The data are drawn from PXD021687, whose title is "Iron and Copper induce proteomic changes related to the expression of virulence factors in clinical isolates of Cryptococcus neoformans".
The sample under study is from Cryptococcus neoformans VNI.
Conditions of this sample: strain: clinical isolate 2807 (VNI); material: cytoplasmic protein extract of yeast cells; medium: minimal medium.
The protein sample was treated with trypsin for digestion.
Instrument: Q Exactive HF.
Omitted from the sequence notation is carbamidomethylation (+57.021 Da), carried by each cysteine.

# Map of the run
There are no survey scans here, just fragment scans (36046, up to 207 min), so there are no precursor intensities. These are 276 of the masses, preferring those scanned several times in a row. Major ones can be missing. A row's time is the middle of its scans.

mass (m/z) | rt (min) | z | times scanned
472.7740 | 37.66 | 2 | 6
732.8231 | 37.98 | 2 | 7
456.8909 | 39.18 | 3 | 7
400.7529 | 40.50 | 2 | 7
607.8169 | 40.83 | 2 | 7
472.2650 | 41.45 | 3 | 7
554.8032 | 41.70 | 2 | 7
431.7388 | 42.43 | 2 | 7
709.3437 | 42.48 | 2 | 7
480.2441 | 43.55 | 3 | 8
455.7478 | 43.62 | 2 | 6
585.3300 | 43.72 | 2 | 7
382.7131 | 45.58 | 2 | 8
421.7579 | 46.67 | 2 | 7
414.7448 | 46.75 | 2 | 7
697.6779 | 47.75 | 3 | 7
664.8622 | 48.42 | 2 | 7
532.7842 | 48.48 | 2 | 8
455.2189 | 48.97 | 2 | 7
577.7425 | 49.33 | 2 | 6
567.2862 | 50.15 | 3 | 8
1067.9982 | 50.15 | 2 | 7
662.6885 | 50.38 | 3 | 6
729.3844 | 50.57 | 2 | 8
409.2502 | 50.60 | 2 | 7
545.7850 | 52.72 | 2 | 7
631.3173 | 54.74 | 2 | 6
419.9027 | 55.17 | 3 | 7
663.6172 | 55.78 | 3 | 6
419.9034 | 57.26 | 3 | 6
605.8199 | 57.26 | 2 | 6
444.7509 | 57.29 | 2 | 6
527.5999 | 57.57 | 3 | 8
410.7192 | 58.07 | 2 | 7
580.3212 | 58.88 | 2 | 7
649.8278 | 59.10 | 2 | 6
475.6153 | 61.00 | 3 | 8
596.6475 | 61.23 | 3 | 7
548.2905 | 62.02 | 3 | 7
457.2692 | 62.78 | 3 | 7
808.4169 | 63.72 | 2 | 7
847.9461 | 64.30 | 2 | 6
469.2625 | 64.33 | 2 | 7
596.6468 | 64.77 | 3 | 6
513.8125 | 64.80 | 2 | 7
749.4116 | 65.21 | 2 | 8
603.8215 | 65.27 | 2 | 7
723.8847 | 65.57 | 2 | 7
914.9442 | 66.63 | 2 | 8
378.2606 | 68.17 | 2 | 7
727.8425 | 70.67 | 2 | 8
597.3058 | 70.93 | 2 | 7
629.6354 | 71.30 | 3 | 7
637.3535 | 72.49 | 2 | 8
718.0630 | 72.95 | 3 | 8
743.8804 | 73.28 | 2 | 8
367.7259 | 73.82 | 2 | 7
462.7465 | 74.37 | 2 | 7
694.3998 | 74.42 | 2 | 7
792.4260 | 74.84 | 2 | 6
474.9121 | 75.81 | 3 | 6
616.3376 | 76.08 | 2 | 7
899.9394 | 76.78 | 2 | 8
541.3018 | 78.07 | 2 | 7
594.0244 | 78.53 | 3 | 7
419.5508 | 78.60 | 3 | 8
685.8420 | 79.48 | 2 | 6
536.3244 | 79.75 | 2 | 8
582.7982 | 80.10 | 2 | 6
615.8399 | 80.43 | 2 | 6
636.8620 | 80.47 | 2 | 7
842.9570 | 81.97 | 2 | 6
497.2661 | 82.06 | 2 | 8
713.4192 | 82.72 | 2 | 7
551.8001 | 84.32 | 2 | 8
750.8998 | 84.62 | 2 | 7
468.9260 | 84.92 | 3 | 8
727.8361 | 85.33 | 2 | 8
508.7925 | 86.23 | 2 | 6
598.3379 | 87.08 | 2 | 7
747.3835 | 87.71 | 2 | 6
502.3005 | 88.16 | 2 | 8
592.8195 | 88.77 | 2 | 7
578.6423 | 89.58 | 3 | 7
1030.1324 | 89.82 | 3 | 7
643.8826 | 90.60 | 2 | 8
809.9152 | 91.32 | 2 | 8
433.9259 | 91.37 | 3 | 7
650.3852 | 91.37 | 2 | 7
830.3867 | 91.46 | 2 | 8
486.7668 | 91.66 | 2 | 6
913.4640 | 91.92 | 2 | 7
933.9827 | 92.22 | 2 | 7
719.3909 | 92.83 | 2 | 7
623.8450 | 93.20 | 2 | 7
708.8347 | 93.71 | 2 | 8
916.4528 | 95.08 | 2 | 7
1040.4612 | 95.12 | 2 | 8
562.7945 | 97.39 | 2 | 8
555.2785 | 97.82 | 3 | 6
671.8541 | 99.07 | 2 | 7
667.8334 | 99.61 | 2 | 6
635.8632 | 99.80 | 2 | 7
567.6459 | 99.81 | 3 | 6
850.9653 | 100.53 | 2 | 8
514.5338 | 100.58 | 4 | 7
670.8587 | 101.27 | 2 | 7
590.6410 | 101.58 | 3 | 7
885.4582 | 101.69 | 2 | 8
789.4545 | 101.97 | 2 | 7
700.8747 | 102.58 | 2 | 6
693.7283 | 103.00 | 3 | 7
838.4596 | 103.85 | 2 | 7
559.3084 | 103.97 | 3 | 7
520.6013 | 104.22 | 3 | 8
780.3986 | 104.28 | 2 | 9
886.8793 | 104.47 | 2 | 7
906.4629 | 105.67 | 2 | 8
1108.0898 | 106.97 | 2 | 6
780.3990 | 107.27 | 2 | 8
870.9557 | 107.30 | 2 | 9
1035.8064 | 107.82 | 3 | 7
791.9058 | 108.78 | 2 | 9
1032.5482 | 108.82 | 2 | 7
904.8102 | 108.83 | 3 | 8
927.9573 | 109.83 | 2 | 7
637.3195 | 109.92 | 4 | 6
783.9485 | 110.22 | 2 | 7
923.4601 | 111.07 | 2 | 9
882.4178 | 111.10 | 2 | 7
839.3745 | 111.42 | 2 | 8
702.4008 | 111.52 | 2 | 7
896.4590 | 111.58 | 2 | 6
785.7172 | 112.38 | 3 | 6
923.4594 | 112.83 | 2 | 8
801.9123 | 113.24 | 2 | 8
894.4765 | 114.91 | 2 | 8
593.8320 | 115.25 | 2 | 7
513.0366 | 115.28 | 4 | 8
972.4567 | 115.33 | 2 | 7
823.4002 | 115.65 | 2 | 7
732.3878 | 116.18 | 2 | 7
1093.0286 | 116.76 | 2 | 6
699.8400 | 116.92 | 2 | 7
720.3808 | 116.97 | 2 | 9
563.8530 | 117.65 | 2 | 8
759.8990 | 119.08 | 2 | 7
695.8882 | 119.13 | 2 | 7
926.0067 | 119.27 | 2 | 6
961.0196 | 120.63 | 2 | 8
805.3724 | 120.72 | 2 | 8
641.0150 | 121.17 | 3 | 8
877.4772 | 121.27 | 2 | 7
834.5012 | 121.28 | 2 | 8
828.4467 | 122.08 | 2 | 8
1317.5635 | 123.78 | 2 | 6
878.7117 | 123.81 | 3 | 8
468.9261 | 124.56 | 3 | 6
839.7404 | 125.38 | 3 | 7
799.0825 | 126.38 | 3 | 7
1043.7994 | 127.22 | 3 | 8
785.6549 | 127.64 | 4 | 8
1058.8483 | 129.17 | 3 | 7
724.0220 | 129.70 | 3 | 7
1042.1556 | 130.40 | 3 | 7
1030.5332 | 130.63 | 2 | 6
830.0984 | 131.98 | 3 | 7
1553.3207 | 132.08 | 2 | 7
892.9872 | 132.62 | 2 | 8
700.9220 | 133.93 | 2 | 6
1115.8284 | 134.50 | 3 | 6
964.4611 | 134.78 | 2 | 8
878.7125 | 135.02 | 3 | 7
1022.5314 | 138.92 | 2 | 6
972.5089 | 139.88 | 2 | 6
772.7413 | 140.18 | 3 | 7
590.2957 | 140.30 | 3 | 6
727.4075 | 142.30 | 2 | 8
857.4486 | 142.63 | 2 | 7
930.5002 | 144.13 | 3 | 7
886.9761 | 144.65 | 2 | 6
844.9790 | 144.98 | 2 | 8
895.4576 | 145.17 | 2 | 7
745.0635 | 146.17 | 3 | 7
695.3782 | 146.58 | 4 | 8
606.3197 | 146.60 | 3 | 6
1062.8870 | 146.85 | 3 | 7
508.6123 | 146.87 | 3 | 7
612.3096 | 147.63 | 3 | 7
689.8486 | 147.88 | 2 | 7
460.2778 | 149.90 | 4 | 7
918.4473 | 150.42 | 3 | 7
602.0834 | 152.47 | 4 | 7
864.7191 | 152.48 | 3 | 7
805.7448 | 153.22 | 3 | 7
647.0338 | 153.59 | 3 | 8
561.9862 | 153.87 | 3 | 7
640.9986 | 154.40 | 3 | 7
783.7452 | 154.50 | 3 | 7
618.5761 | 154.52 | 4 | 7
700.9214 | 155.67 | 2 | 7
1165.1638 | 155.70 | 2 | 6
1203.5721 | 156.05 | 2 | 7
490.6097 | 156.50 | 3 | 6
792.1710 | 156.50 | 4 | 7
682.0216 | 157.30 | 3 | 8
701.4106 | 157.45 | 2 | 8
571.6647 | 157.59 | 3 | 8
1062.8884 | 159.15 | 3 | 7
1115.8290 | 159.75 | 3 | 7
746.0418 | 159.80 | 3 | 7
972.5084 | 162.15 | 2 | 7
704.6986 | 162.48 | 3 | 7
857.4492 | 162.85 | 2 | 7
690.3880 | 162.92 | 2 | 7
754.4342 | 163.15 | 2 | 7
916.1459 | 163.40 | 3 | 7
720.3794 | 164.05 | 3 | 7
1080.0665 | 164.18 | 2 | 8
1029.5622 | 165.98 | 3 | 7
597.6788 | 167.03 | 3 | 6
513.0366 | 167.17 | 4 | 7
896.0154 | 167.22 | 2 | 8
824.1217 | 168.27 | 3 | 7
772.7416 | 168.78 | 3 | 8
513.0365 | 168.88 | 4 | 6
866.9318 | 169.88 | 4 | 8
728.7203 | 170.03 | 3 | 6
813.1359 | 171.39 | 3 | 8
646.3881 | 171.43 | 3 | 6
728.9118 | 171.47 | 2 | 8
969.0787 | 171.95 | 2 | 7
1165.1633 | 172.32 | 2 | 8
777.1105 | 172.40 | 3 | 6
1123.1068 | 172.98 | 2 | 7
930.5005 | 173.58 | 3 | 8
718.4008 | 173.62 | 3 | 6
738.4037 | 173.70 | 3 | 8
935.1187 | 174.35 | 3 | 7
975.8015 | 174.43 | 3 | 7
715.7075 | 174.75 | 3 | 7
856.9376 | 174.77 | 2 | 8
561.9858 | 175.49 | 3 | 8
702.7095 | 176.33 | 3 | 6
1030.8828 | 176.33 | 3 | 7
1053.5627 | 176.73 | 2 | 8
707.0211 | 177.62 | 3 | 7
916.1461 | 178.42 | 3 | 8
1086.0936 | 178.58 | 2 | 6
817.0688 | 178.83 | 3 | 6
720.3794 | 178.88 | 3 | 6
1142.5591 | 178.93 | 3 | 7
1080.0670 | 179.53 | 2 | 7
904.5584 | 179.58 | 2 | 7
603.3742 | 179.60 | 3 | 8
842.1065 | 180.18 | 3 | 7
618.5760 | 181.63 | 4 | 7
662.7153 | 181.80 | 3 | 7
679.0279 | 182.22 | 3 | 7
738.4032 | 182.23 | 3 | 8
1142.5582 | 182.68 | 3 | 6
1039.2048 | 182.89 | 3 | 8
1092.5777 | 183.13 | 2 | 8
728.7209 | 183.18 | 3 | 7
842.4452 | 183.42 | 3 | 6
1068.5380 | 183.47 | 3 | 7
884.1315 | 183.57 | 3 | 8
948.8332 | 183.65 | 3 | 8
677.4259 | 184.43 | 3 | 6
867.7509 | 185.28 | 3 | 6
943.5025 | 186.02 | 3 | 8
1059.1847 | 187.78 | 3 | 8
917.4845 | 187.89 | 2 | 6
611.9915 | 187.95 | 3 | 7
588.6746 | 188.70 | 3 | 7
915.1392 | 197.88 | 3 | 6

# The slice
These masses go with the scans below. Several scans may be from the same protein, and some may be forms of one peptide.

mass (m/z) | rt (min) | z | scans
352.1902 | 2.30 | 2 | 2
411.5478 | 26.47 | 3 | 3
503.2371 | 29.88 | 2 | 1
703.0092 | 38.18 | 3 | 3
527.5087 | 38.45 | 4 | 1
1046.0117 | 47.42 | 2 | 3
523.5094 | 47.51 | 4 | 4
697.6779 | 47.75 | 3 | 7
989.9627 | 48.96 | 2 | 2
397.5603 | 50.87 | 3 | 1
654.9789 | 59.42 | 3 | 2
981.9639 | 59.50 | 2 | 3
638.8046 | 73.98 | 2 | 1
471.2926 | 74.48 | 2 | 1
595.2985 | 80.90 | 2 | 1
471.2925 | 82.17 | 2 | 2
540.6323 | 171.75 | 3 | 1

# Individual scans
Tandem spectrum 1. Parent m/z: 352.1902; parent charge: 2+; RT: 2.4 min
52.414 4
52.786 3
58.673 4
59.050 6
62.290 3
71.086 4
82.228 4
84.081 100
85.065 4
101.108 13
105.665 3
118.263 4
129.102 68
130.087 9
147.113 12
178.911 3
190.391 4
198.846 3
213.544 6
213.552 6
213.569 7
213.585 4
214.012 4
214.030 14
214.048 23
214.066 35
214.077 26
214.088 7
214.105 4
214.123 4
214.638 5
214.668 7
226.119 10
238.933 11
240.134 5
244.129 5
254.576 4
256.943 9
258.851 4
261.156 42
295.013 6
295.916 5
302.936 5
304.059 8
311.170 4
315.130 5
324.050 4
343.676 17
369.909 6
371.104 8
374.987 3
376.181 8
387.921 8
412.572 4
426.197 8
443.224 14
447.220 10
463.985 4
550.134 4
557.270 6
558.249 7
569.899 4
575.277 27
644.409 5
Peptide: KEQGGGK, 60%
Fragment ions: 84.081: imm(K-NH3) | 101.108: a1 | 129.102: y1-H2O | 130.087: y1-NH3 | 147.113: y1 | 240.134: b2-H2O | 244.129: y3-NH3 | 261.156: y3 | 315.130: int EQG | 343.676: precursor-NH3(2+) | 426.197: b4-NH3 | 443.224: b4 | 557.270: b6 | 558.249: y6-NH3 | 575.277: y6

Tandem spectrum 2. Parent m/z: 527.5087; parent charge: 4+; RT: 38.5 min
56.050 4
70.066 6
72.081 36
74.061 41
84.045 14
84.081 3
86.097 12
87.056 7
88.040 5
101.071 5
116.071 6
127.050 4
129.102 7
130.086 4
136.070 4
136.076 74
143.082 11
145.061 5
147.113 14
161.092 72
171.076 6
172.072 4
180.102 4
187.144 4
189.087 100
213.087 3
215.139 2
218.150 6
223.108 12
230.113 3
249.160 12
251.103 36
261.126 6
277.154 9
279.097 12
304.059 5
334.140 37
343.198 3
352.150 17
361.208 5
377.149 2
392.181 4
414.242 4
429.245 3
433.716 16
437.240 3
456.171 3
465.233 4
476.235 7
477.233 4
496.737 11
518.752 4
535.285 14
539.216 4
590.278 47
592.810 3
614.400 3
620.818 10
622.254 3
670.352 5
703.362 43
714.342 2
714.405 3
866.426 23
Peptide: DYLM[+15.9949]TQVGNPDGADKPNKK, 99%
Fragment ions: 70.066: imm(P) | 72.081: imm(V) | 74.061: y1(2+) | 84.045: imm(Q-NH3) | 84.081: imm(K-NH3) | 86.097: imm(L/I) | 87.056: imm(N) | 88.040: a1 | 101.071: imm(Q) | 129.102: y1-H2O | 130.086: y1-NH3 | 136.076: imm(Y) | 147.113: y1 | 251.103: a2 | 279.097: b2 | 377.149: int M[+15.9949]TQ | 392.181: b3 | 429.245: y8(2+) | 456.171: int PDGAD | 535.285: y10(2+) | 539.216: b4 | 614.400: y5 | 620.818: y12(2+) | 622.254: b5-H2O | 670.352: y13(2+)

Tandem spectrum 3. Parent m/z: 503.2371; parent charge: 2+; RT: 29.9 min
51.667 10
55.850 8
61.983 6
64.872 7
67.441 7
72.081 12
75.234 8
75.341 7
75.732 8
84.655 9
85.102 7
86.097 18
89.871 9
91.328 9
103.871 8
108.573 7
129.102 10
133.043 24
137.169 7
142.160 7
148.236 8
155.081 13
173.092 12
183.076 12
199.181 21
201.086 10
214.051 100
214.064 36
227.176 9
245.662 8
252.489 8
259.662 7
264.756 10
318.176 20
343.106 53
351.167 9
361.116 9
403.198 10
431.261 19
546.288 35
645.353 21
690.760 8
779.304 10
Peptide: EACVDLGNK, 99%
Fragment ions: 72.081: imm(V) | 86.097: imm(L/I) | 129.102: y1-H2O | 133.043: imm(C(cam)) | 173.092: a2 | 183.076: b2-H2O | 201.086: b2 | 318.176: y3 | 343.106: b3-H2O | 361.116: b3 | 403.198: y7(2+) | 431.261: y4 | 546.288: y5 | 645.353: y6

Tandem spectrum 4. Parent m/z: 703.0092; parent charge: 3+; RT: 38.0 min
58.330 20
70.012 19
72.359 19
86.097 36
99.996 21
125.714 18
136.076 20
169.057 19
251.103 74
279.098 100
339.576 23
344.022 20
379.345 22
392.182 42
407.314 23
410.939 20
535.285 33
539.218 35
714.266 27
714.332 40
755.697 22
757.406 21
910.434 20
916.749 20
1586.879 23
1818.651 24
The same neutral mass as scan 2, at another charge and at about the same time. Recurring here: that scan's b2, b3, b4 and y10(2+).
Peptide: DYLM[+15.9949]TQVGNPDGADKPNKK, 60%
Fragment ions: 86.097: imm(L/I) | 136.076: imm(Y) | 251.103: a2 | 279.098: b2 | 392.182: b3 | 535.285: y10(2+) | 539.218: b4

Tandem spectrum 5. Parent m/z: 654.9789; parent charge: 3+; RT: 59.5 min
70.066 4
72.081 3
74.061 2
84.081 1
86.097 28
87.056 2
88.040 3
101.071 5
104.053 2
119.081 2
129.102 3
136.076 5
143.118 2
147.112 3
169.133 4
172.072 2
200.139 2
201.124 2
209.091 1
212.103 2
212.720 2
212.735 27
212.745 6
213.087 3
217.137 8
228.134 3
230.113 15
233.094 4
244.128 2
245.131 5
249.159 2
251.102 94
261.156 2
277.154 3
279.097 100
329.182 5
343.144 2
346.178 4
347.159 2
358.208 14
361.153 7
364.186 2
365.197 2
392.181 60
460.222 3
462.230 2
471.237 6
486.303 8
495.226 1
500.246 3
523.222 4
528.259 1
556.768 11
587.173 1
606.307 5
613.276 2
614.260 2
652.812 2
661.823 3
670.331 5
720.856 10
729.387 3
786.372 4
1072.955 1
Compared with scan 2, this peptide measures about 144.09 Da lighter. Shared peaks include that scan's b2, b3, y1 and y1(2+).
Peptide: DYLMTQVGNPDGADKPNK, 99%
Fragment ions: 70.066: imm(P) | 72.081: imm(V) | 74.061: y1(2+) | 84.081: imm(K-NH3) | 86.097: imm(L/I) | 87.056: imm(N) | 88.040: a1 | 101.071: imm(Q) | 104.053: imm(M) | 129.102: y1-H2O | 136.076: imm(Y) | 147.112: y1 | 172.072: int GN | 200.139: int QV-CO | 212.103: int NP | 213.087: int PD | 217.137: int LM-CO | 228.134: int QV | 230.113: int TQ | 233.094: int MT | 244.128: y2-NH3 | 245.131: int LM | 249.159: int YL-CO | 251.102: a2 | 261.156: y2 | 277.154: int YL | 279.097: b2 | 329.182: int TQV | 343.144: int MTQ-H2O | 346.178: int LMT | 358.208: y3 | 361.153: int MTQ | 364.186: a3 | 365.197: y7(2+) | 392.181: b3 | 460.222: int MTQV | 462.230: y9-H2O(2+) | 471.237: y9(2+) | 486.303: y4 | 495.226: a4 | 523.222: b4 | 528.259: y10(2+) | 556.768: y11(2+) | 606.307: y12(2+) | 661.823: y13-NH3(2+) | 670.331: y13(2+) | 720.856: y14(2+) | 729.387: y7 | 786.372: y15(2+)

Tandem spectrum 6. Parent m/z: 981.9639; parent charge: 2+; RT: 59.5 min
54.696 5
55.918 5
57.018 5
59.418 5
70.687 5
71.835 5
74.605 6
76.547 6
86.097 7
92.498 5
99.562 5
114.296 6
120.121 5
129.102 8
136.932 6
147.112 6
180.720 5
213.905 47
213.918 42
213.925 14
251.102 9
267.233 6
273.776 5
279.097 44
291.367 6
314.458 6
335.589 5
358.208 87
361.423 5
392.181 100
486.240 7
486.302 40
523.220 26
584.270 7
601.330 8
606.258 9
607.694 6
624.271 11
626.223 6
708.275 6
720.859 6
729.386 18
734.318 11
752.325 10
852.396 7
Same neutral mass as scan 5, at another charge and at about the same time. The peaks in common include that scan's b2, b3, b4, y1, y3, y4, y7 and y14(2+).
Peptide: DYLMTQVGNPDGADKPNK, 99%
Fragment ions: 86.097: imm(L/I) | 129.102: y1-H2O | 147.112: y1 | 251.102: a2 | 279.097: b2 | 358.208: y3 | 392.181: b3 | 486.302: y4 | 523.220: b4 | 584.270: int PDGADK | 601.330: y5 | 606.258: b5-H2O | 624.271: b5 | 720.859: y14(2+) | 729.386: y7 | 734.318: b6-H2O | 752.325: b6

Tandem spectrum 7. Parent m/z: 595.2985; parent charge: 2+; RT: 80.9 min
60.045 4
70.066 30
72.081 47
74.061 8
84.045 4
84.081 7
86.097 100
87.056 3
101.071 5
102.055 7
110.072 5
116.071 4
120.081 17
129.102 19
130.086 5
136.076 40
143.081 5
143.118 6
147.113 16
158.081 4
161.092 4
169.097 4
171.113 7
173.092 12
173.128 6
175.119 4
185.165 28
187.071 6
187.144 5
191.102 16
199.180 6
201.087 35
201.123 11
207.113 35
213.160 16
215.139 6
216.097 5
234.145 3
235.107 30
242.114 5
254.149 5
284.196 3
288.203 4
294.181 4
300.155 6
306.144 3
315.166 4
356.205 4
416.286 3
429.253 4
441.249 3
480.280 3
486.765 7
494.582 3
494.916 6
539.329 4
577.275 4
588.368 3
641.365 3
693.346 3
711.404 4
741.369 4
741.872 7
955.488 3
Peptide: YAADQSLFFK, 99%
Fragment ions: 60.045: imm(S) | 84.045: imm(Q-NH3) | 84.081: imm(K-NH3) | 86.097: imm(L/I) | 101.071: imm(Q) | 120.081: imm(F) | 129.102: y1-H2O | 130.086: y1-NH3 | 136.076: imm(Y) | 147.113: y1 | 207.113: a2 | 235.107: b2 | 294.181: y2 | 306.144: b3 | 441.249: y3 | 641.365: y5 | 955.488: y8

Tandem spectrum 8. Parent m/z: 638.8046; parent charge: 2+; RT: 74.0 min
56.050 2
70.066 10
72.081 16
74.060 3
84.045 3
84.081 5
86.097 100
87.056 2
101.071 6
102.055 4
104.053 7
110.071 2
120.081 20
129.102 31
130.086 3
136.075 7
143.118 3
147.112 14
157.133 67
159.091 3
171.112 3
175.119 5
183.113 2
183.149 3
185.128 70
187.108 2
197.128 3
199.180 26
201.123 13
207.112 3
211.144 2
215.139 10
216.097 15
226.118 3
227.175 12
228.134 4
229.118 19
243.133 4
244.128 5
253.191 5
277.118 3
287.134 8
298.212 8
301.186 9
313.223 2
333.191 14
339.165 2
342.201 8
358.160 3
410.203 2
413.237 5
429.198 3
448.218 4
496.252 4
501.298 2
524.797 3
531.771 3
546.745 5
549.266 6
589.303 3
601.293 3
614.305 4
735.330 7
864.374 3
Peptide: unidentified

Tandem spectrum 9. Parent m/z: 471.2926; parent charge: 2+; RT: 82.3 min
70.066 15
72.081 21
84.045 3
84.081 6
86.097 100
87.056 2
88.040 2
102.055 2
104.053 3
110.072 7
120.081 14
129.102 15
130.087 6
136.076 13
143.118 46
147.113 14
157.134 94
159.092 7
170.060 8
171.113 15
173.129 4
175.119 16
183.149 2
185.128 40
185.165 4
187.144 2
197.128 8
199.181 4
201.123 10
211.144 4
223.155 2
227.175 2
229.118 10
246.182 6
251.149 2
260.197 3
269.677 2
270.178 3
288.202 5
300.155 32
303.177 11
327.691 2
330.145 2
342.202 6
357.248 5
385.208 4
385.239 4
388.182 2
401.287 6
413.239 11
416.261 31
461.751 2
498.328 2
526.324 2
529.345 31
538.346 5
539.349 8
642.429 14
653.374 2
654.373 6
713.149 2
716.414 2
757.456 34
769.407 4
Peptide: ALDLLLQR, 99%
Fragment ions: 84.045: imm(Q-NH3) | 86.097: imm(L/I) | 88.040: imm(D) | 157.134: a2 | 175.119: y1 | 185.128: b2 | 199.181: int LL-CO | 201.123: int LD-CO | 227.175: int LL | 229.118: int LD | 300.155: b3 | 303.177: y2 | 342.202: int LDL | 413.239: b4 | 416.261: y3 | 498.328: a5 | 526.324: b5 | 529.345: y4 | 642.429: y5 | 757.456: y6

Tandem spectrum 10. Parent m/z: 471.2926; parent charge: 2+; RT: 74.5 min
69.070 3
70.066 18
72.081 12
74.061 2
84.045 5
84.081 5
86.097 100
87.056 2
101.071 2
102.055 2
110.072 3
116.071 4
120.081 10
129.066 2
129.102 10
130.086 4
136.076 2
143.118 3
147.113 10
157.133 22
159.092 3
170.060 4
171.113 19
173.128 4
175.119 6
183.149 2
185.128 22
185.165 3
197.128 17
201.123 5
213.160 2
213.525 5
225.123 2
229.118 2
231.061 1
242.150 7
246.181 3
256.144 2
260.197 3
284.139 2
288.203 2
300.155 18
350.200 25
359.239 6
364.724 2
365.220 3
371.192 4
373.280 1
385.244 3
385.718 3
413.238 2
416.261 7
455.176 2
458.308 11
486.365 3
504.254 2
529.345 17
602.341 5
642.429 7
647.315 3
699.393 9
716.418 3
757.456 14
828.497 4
The same precursor as scan 9, but 8 min earlier. Recurring here: scan 9's b2, b3, b4, y1, y3, y4, y5 and y6.
Peptide: ALDLLLQR, 95%
Fragment ions: 84.045: imm(Q-NH3) | 86.097: imm(L/I) | 101.071: imm(Q) | 157.133: a2 | 175.119: y1 | 185.128: b2 | 201.123: int LD-CO | 229.118: int LD | 242.150: int LQ | 300.155: b3 | 385.244: a4 | 413.238: b4 | 416.261: y3 | 529.345: y4 | 642.429: y5 | 757.456: y6

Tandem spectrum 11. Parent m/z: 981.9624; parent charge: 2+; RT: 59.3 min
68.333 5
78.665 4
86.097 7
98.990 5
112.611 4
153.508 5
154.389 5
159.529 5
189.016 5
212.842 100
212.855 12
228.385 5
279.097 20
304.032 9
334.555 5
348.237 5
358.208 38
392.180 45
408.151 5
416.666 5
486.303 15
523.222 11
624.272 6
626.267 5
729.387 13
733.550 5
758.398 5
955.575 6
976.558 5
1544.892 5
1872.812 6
The same precursor as scan 6 and at about the same time. Shared peaks include scan 6's b2, b3, b4, b5, y3, y4 and y7.
Peptide: DYLMTQVGNPDGADKPNK, 90%
Fragment ions: 86.097: imm(L/I) | 279.097: b2 | 358.208: y3 | 392.180: b3 | 486.303: y4 | 523.222: b4 | 624.272: b5 | 729.387: y7

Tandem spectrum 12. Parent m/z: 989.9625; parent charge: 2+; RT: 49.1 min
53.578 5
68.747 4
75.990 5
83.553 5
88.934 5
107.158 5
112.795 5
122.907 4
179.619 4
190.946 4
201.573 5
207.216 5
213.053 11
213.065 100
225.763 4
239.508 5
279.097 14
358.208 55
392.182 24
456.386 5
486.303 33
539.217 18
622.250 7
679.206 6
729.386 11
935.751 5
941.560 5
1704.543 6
Relative to scan 5, this peptide measures about 16.00 Da heavier. The peaks in common include scan 5's b2, b3, y3, y4 and y7. Moved by the same mass: that scan's b4 to 539.217.
Peptide: DYLM[+15.9949]TQVGNPDGADKPNK, 90%
Fragment ions: 279.097: b2 | 358.208: y3 | 392.182: b3 | 486.303: y4 | 539.217: b4 | 622.250: b5-H2O | 729.386: y7

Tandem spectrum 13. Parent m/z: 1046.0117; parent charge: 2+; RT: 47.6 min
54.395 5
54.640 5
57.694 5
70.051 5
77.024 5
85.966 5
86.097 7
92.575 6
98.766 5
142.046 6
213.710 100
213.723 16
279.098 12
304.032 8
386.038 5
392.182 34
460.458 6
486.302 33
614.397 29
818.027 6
Against scan 2, the neutral mass is about 16.00 Da lighter. The peaks in common include scan 2's b2, b3 and y5.
Peptide: DYLMTQVGNPDGADKPNKK, 60%
Fragment ions: 86.097: imm(L/I) | 279.098: b2 | 392.182: b3 | 486.302: y4 | 614.397: y5

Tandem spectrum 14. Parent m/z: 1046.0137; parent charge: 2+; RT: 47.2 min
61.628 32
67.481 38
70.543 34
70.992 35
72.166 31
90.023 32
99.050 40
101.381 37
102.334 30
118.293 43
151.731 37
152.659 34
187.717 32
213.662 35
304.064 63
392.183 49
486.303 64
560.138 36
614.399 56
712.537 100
Relative to scan 5, the neutral mass is about 128.10 Da heavier. Shared peaks include scan 5's b3. Moved by the same mass: that scan's y3 to 486.303 (y4 here), y4 to 614.399 (y5 here).
Peptide: DYLMTQVGNPDGADKPNKK, 60%
Fragment ions: 392.183: b3 | 486.303: y4 | 614.399: y5

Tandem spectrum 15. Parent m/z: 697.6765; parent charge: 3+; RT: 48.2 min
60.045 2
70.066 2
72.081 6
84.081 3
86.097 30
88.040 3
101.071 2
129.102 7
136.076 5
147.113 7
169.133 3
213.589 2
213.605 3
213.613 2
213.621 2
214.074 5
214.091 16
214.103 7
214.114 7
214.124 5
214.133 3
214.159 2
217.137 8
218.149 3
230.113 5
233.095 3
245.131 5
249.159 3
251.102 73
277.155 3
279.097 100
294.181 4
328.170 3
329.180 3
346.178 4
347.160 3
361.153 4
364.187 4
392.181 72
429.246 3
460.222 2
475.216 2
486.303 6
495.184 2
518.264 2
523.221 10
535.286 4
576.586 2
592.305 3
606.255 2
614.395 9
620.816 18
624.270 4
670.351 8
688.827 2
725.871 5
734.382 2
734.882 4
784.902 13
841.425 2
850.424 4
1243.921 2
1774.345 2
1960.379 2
Against scan 2, the neutral mass is about 16.00 Da lighter. The peaks in common include scan 2's b2, b3, y1, y5, y8(2+), y10(2+), y12(2+) and y13(2+). Shifted by that mass: that scan's b4 to 523.221.
Peptide: DYLMTQVGNPDGADKPNKK, 99%
Fragment ions: 70.066: imm(P) | 72.081: imm(V) | 84.081: imm(K-NH3) | 86.097: imm(L/I) | 88.040: a1 | 101.071: imm(Q) | 129.102: y1-H2O | 136.076: imm(Y) | 147.113: y1 | 217.137: int LM-CO | 230.113: int TQ | 233.095: int MT | 245.131: int LM | 249.159: int YL-CO | 251.102: a2 | 277.155: int YL | 279.097: b2 | 328.170: int LMT-H2O | 329.180: int TQV | 346.178: int LMT | 361.153: int MTQ | 364.187: a3 | 392.181: b3 | 429.246: y8(2+) | 460.222: int MTQV | 486.303: y4 | 523.221: b4 | 535.286: y10(2+) | 592.305: y11(2+) | 606.255: b5-H2O | 614.395: y5 | 620.816: y12(2+) | 624.270: b5 | 670.351: y13(2+) | 725.871: y14-NH3(2+) | 734.382: y14(2+) | 784.902: y15(2+) | 841.425: y16-H2O(2+) | 850.424: y16(2+)

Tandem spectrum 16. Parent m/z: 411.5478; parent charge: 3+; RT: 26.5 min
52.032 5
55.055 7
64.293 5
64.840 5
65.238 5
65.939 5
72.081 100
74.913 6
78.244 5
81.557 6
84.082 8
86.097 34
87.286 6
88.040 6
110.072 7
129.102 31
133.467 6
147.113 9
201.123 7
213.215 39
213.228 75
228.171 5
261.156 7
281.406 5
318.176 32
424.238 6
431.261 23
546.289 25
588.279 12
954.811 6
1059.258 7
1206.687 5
Against scan 3, the neutral mass is about 227.16 Da heavier. Recurring here: that scan's y3, y4 and y5. Moved by the same mass: scan 3's b3 to 588.279 (b5 here).
Peptide: VKEACVDLGNK, 99%
Fragment ions: 72.081: imm(V) | 84.082: imm(K-NH3) | 86.097: imm(L/I) | 88.040: imm(D) | 129.102: y1-H2O | 147.113: y1 | 228.171: b2 | 261.156: y2 | 318.176: y3 | 431.261: y4 | 546.289: y5 | 588.279: b5

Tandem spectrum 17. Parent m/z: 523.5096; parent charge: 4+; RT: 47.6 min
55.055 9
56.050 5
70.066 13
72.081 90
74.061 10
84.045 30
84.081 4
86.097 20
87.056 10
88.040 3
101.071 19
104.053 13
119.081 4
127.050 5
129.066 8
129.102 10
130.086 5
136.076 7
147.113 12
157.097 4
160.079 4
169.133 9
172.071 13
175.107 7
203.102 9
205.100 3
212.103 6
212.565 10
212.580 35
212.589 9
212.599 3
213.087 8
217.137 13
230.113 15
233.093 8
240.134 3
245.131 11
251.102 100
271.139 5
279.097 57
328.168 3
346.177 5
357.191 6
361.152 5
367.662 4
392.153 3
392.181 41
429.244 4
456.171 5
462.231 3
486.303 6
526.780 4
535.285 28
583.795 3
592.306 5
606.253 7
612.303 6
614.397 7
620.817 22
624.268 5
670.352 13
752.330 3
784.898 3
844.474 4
The same neutral mass as scan 15, in a different charge state. Shared peaks include scan 15's y4, y5, y8(2+), y10(2+), y11(2+), y12(2+), y13(2+) and y15(2+).
Peptide: DYLMTQVGNPDGADKPNKK, 99%
Fragment ions: 70.066: imm(P) | 72.081: imm(V) | 74.061: y1(2+) | 84.045: imm(Q-NH3) | 84.081: imm(K-NH3) | 86.097: imm(L/I) | 87.056: imm(N) | 88.040: a1 | 101.071: imm(Q) | 104.053: imm(M) | 129.066: int GA | 129.102: y1-H2O | 130.086: y1-NH3 | 136.076: imm(Y) | 147.113: y1 | 157.097: int VG | 172.071: int GN | 205.100: int MT-CO | 212.103: int NP | 213.087: int PD | 217.137: int LM-CO | 230.113: int TQ | 233.093: int MT | 245.131: int LM | 251.102: a2 | 271.139: int VGN | 279.097: b2 | 328.168: int LMT-H2O | 346.177: int LMT | 357.191: y10(3+) | 361.152: int MTQ | 392.181: b3 | 429.244: y8(2+) | 456.171: int PDGAD | 486.303: y4 | 535.285: y10(2+) | 583.795: y11-NH3(2+) | 592.306: y11(2+) | 606.253: b5-H2O | 612.303: y12-NH3(2+) | 614.397: y5 | 620.817: y12(2+) | 624.268: b5 | 670.352: y13(2+) | 752.330: b6 | 784.898: y15(2+)

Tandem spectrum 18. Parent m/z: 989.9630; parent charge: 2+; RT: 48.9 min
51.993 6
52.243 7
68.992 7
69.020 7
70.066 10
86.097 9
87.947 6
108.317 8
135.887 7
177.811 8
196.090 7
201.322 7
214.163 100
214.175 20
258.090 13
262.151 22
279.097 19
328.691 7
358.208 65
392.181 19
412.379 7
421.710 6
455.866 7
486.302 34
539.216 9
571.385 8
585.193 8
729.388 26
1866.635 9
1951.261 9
Same precursor as scan 12 and at about the same time. Recurring here: that scan's b2, b3, b4, y3, y4 and y7.
Peptide: DYLM[+15.9949]TQVGNPDGADKPNK, 90%
Fragment ions: 70.066: imm(P) | 86.097: imm(L/I) | 279.097: b2 | 358.208: y3 | 392.181: b3 | 486.302: y4 | 539.216: b4 | 729.388: y7

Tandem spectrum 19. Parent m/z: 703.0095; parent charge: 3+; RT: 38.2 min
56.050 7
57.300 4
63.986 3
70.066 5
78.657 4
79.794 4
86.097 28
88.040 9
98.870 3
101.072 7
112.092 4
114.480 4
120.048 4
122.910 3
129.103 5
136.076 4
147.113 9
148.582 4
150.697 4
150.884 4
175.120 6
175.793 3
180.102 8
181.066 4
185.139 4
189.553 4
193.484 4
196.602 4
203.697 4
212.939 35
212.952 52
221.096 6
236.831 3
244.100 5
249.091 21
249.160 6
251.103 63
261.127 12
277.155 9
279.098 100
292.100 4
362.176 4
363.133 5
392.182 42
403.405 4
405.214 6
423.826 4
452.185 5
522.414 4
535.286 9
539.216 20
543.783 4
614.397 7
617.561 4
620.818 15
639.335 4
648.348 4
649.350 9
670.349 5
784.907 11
Same neutral mass as scan 2, in a different charge state and at about the same time. Shared peaks include that scan's b2, b3, b4, y1, y5, y10(2+), y12(2+) and y13(2+).
Peptide: DYLM[+15.9949]TQVGNPDGADKPNKK, 90%
Fragment ions: 70.066: imm(P) | 86.097: imm(L/I) | 88.040: a1 | 101.072: imm(Q) | 129.103: y1-H2O | 136.076: imm(Y) | 147.113: y1 | 221.096: int M[+15.9949]T-CO | 249.091: int M[+15.9949]T | 249.160: int YL-CO | 251.103: a2 | 261.127: int LM[+15.9949] | 277.155: int YL | 279.098: b2 | 362.176: int LM[+15.9949]T | 392.182: b3 | 535.286: y10(2+) | 539.216: b4 | 614.397: y5 | 620.818: y12(2+) | 670.349: y13(2+) | 784.907: y15(2+)

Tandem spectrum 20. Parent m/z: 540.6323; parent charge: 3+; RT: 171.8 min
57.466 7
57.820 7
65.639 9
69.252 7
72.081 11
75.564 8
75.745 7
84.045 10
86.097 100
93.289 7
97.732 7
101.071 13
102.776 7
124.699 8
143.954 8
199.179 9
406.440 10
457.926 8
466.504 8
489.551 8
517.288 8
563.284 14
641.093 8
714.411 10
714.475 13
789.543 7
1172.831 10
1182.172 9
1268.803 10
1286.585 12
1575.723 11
Peptide: unassigned

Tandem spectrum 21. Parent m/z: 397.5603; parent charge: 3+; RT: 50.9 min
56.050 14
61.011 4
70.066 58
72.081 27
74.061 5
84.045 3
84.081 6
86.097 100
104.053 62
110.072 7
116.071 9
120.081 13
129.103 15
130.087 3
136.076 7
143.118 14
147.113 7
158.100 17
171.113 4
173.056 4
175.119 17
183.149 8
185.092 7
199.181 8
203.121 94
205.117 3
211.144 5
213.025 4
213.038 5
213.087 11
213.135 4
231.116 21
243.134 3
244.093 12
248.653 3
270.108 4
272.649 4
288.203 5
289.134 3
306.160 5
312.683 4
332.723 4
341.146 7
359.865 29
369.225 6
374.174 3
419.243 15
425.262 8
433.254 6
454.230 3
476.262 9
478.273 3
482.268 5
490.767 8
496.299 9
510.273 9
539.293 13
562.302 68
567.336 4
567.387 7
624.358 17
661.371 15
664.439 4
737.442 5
Peptide: LPDGALGAAHIR, 99%
Fragment ions: 70.066: imm(P) | 86.097: imm(L/I) | 110.072: imm(H) | 175.119: y1 | 183.149: a2 | 211.144: b2 | 213.135: y3(2+) | 244.093: int DGA | 248.653: y4(2+) | 270.108: int PDG | 288.203: y2 | 312.683: y6(2+) | 341.146: int PDGA | 359.865: y11(3+) | 369.225: y7(2+) | 425.262: y3 | 433.254: y9(2+) | 454.230: b5 | 490.767: y10(2+) | 496.299: y4 | 539.293: y11(2+) | 567.336: y5 | 624.358: y6 | 737.442: y7

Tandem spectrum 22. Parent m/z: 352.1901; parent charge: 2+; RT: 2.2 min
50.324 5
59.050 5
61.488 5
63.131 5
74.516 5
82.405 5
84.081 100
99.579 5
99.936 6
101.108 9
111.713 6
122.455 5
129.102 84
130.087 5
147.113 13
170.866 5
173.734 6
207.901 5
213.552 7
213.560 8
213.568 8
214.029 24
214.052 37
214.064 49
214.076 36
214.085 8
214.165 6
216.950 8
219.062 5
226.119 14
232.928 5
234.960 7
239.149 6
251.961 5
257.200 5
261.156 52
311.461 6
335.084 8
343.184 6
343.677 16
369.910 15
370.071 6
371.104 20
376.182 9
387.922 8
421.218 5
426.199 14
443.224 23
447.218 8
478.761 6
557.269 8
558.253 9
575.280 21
Peptide: KEQGGGK, 70%
Fragment ions: 84.081: imm(K-NH3) | 101.108: a1 | 129.102: y1-H2O | 130.087: y1-NH3 | 147.113: y1 | 261.156: y3 | 343.184: precursor-H2O(2+) | 343.677: precursor-NH3(2+) | 426.199: b4-NH3 | 443.224: b4 | 557.269: b6 | 558.253: y6-NH3 | 575.280: y6

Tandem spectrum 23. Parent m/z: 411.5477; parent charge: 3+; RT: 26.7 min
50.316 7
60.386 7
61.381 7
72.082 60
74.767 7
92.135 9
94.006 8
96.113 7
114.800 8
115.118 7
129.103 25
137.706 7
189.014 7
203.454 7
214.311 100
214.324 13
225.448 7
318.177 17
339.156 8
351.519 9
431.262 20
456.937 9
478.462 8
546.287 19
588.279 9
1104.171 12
Same precursor as scan 16 and at about the same time. Shared peaks include that scan's b5, y3, y4 and y5.
Peptide: VKEACVDLGNK, 90%
Fragment ions: 72.082: imm(V) | 129.103: y1-H2O | 318.177: y3 | 431.262: y4 | 546.287: y5 | 588.279: b5

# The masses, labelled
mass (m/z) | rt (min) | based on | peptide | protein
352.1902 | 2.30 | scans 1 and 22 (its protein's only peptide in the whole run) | KEQGGGK (uncertain) | Uncharacterized protein (J9VLQ6), if the peptide is right (rests on one peptide)
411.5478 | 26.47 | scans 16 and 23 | VKEACVDLGNK | Fructose-bisphosphate aldolase (J9VI18)
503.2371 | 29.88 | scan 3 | EACVDLGNK | Fructose-bisphosphate aldolase (J9VI18)
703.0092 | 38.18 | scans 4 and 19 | DYLM[+15.9949]TQVGNPDGADKPNKK | Fructose-bisphosphate aldolase (J9VI18)
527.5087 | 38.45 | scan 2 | DYLM[+15.9949]TQVGNPDGADKPNKK | Fructose-bisphosphate aldolase (J9VI18)
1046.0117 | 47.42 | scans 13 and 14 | DYLMTQVGNPDGADKPNKK (uncertain) | Fructose-bisphosphate aldolase (J9VI18), if the peptide is right
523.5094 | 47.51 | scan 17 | DYLMTQVGNPDGADKPNKK | Fructose-bisphosphate aldolase (J9VI18)
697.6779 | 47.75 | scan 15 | DYLMTQVGNPDGADKPNKK | Fructose-bisphosphate aldolase (J9VI18)
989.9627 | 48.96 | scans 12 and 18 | DYLM[+15.9949]TQVGNPDGADKPNK | Fructose-bisphosphate aldolase (J9VI18)
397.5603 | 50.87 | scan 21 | LPDGALGAAHIR | Peroxidase (J9VN42)
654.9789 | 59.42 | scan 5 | DYLMTQVGNPDGADKPNK | Fructose-bisphosphate aldolase (J9VI18)
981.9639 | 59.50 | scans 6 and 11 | DYLMTQVGNPDGADKPNK | Fructose-bisphosphate aldolase (J9VI18)
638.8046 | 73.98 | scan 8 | unknown | -
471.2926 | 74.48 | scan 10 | ALDLLLQR | Acyl-CoA dehydrogenase (J9W0G1)
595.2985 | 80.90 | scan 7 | YAADQSLFFK | Peroxidase (J9VN42)
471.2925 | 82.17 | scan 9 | ALDLLLQR | Acyl-CoA dehydrogenase (J9W0G1)
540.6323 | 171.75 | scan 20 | unknown | -

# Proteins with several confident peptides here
- Scans 2, 3, 5, 6, 11, 12, 15, 16, 17, 18, 19 and 23: 4 peptides of Fructose-bisphosphate aldolase (CNAG_06770, J9VI18). These scans cover residues 309-327 and 346-356 of its 359 residues. Scans 4, 13 and 14 may belong here too.
- Scans 7 and 21: 2 peptides of Peroxidase (CNAG_02147, J9VN42). These scans cover residues 138-149 and 247-256 of its 334 residues.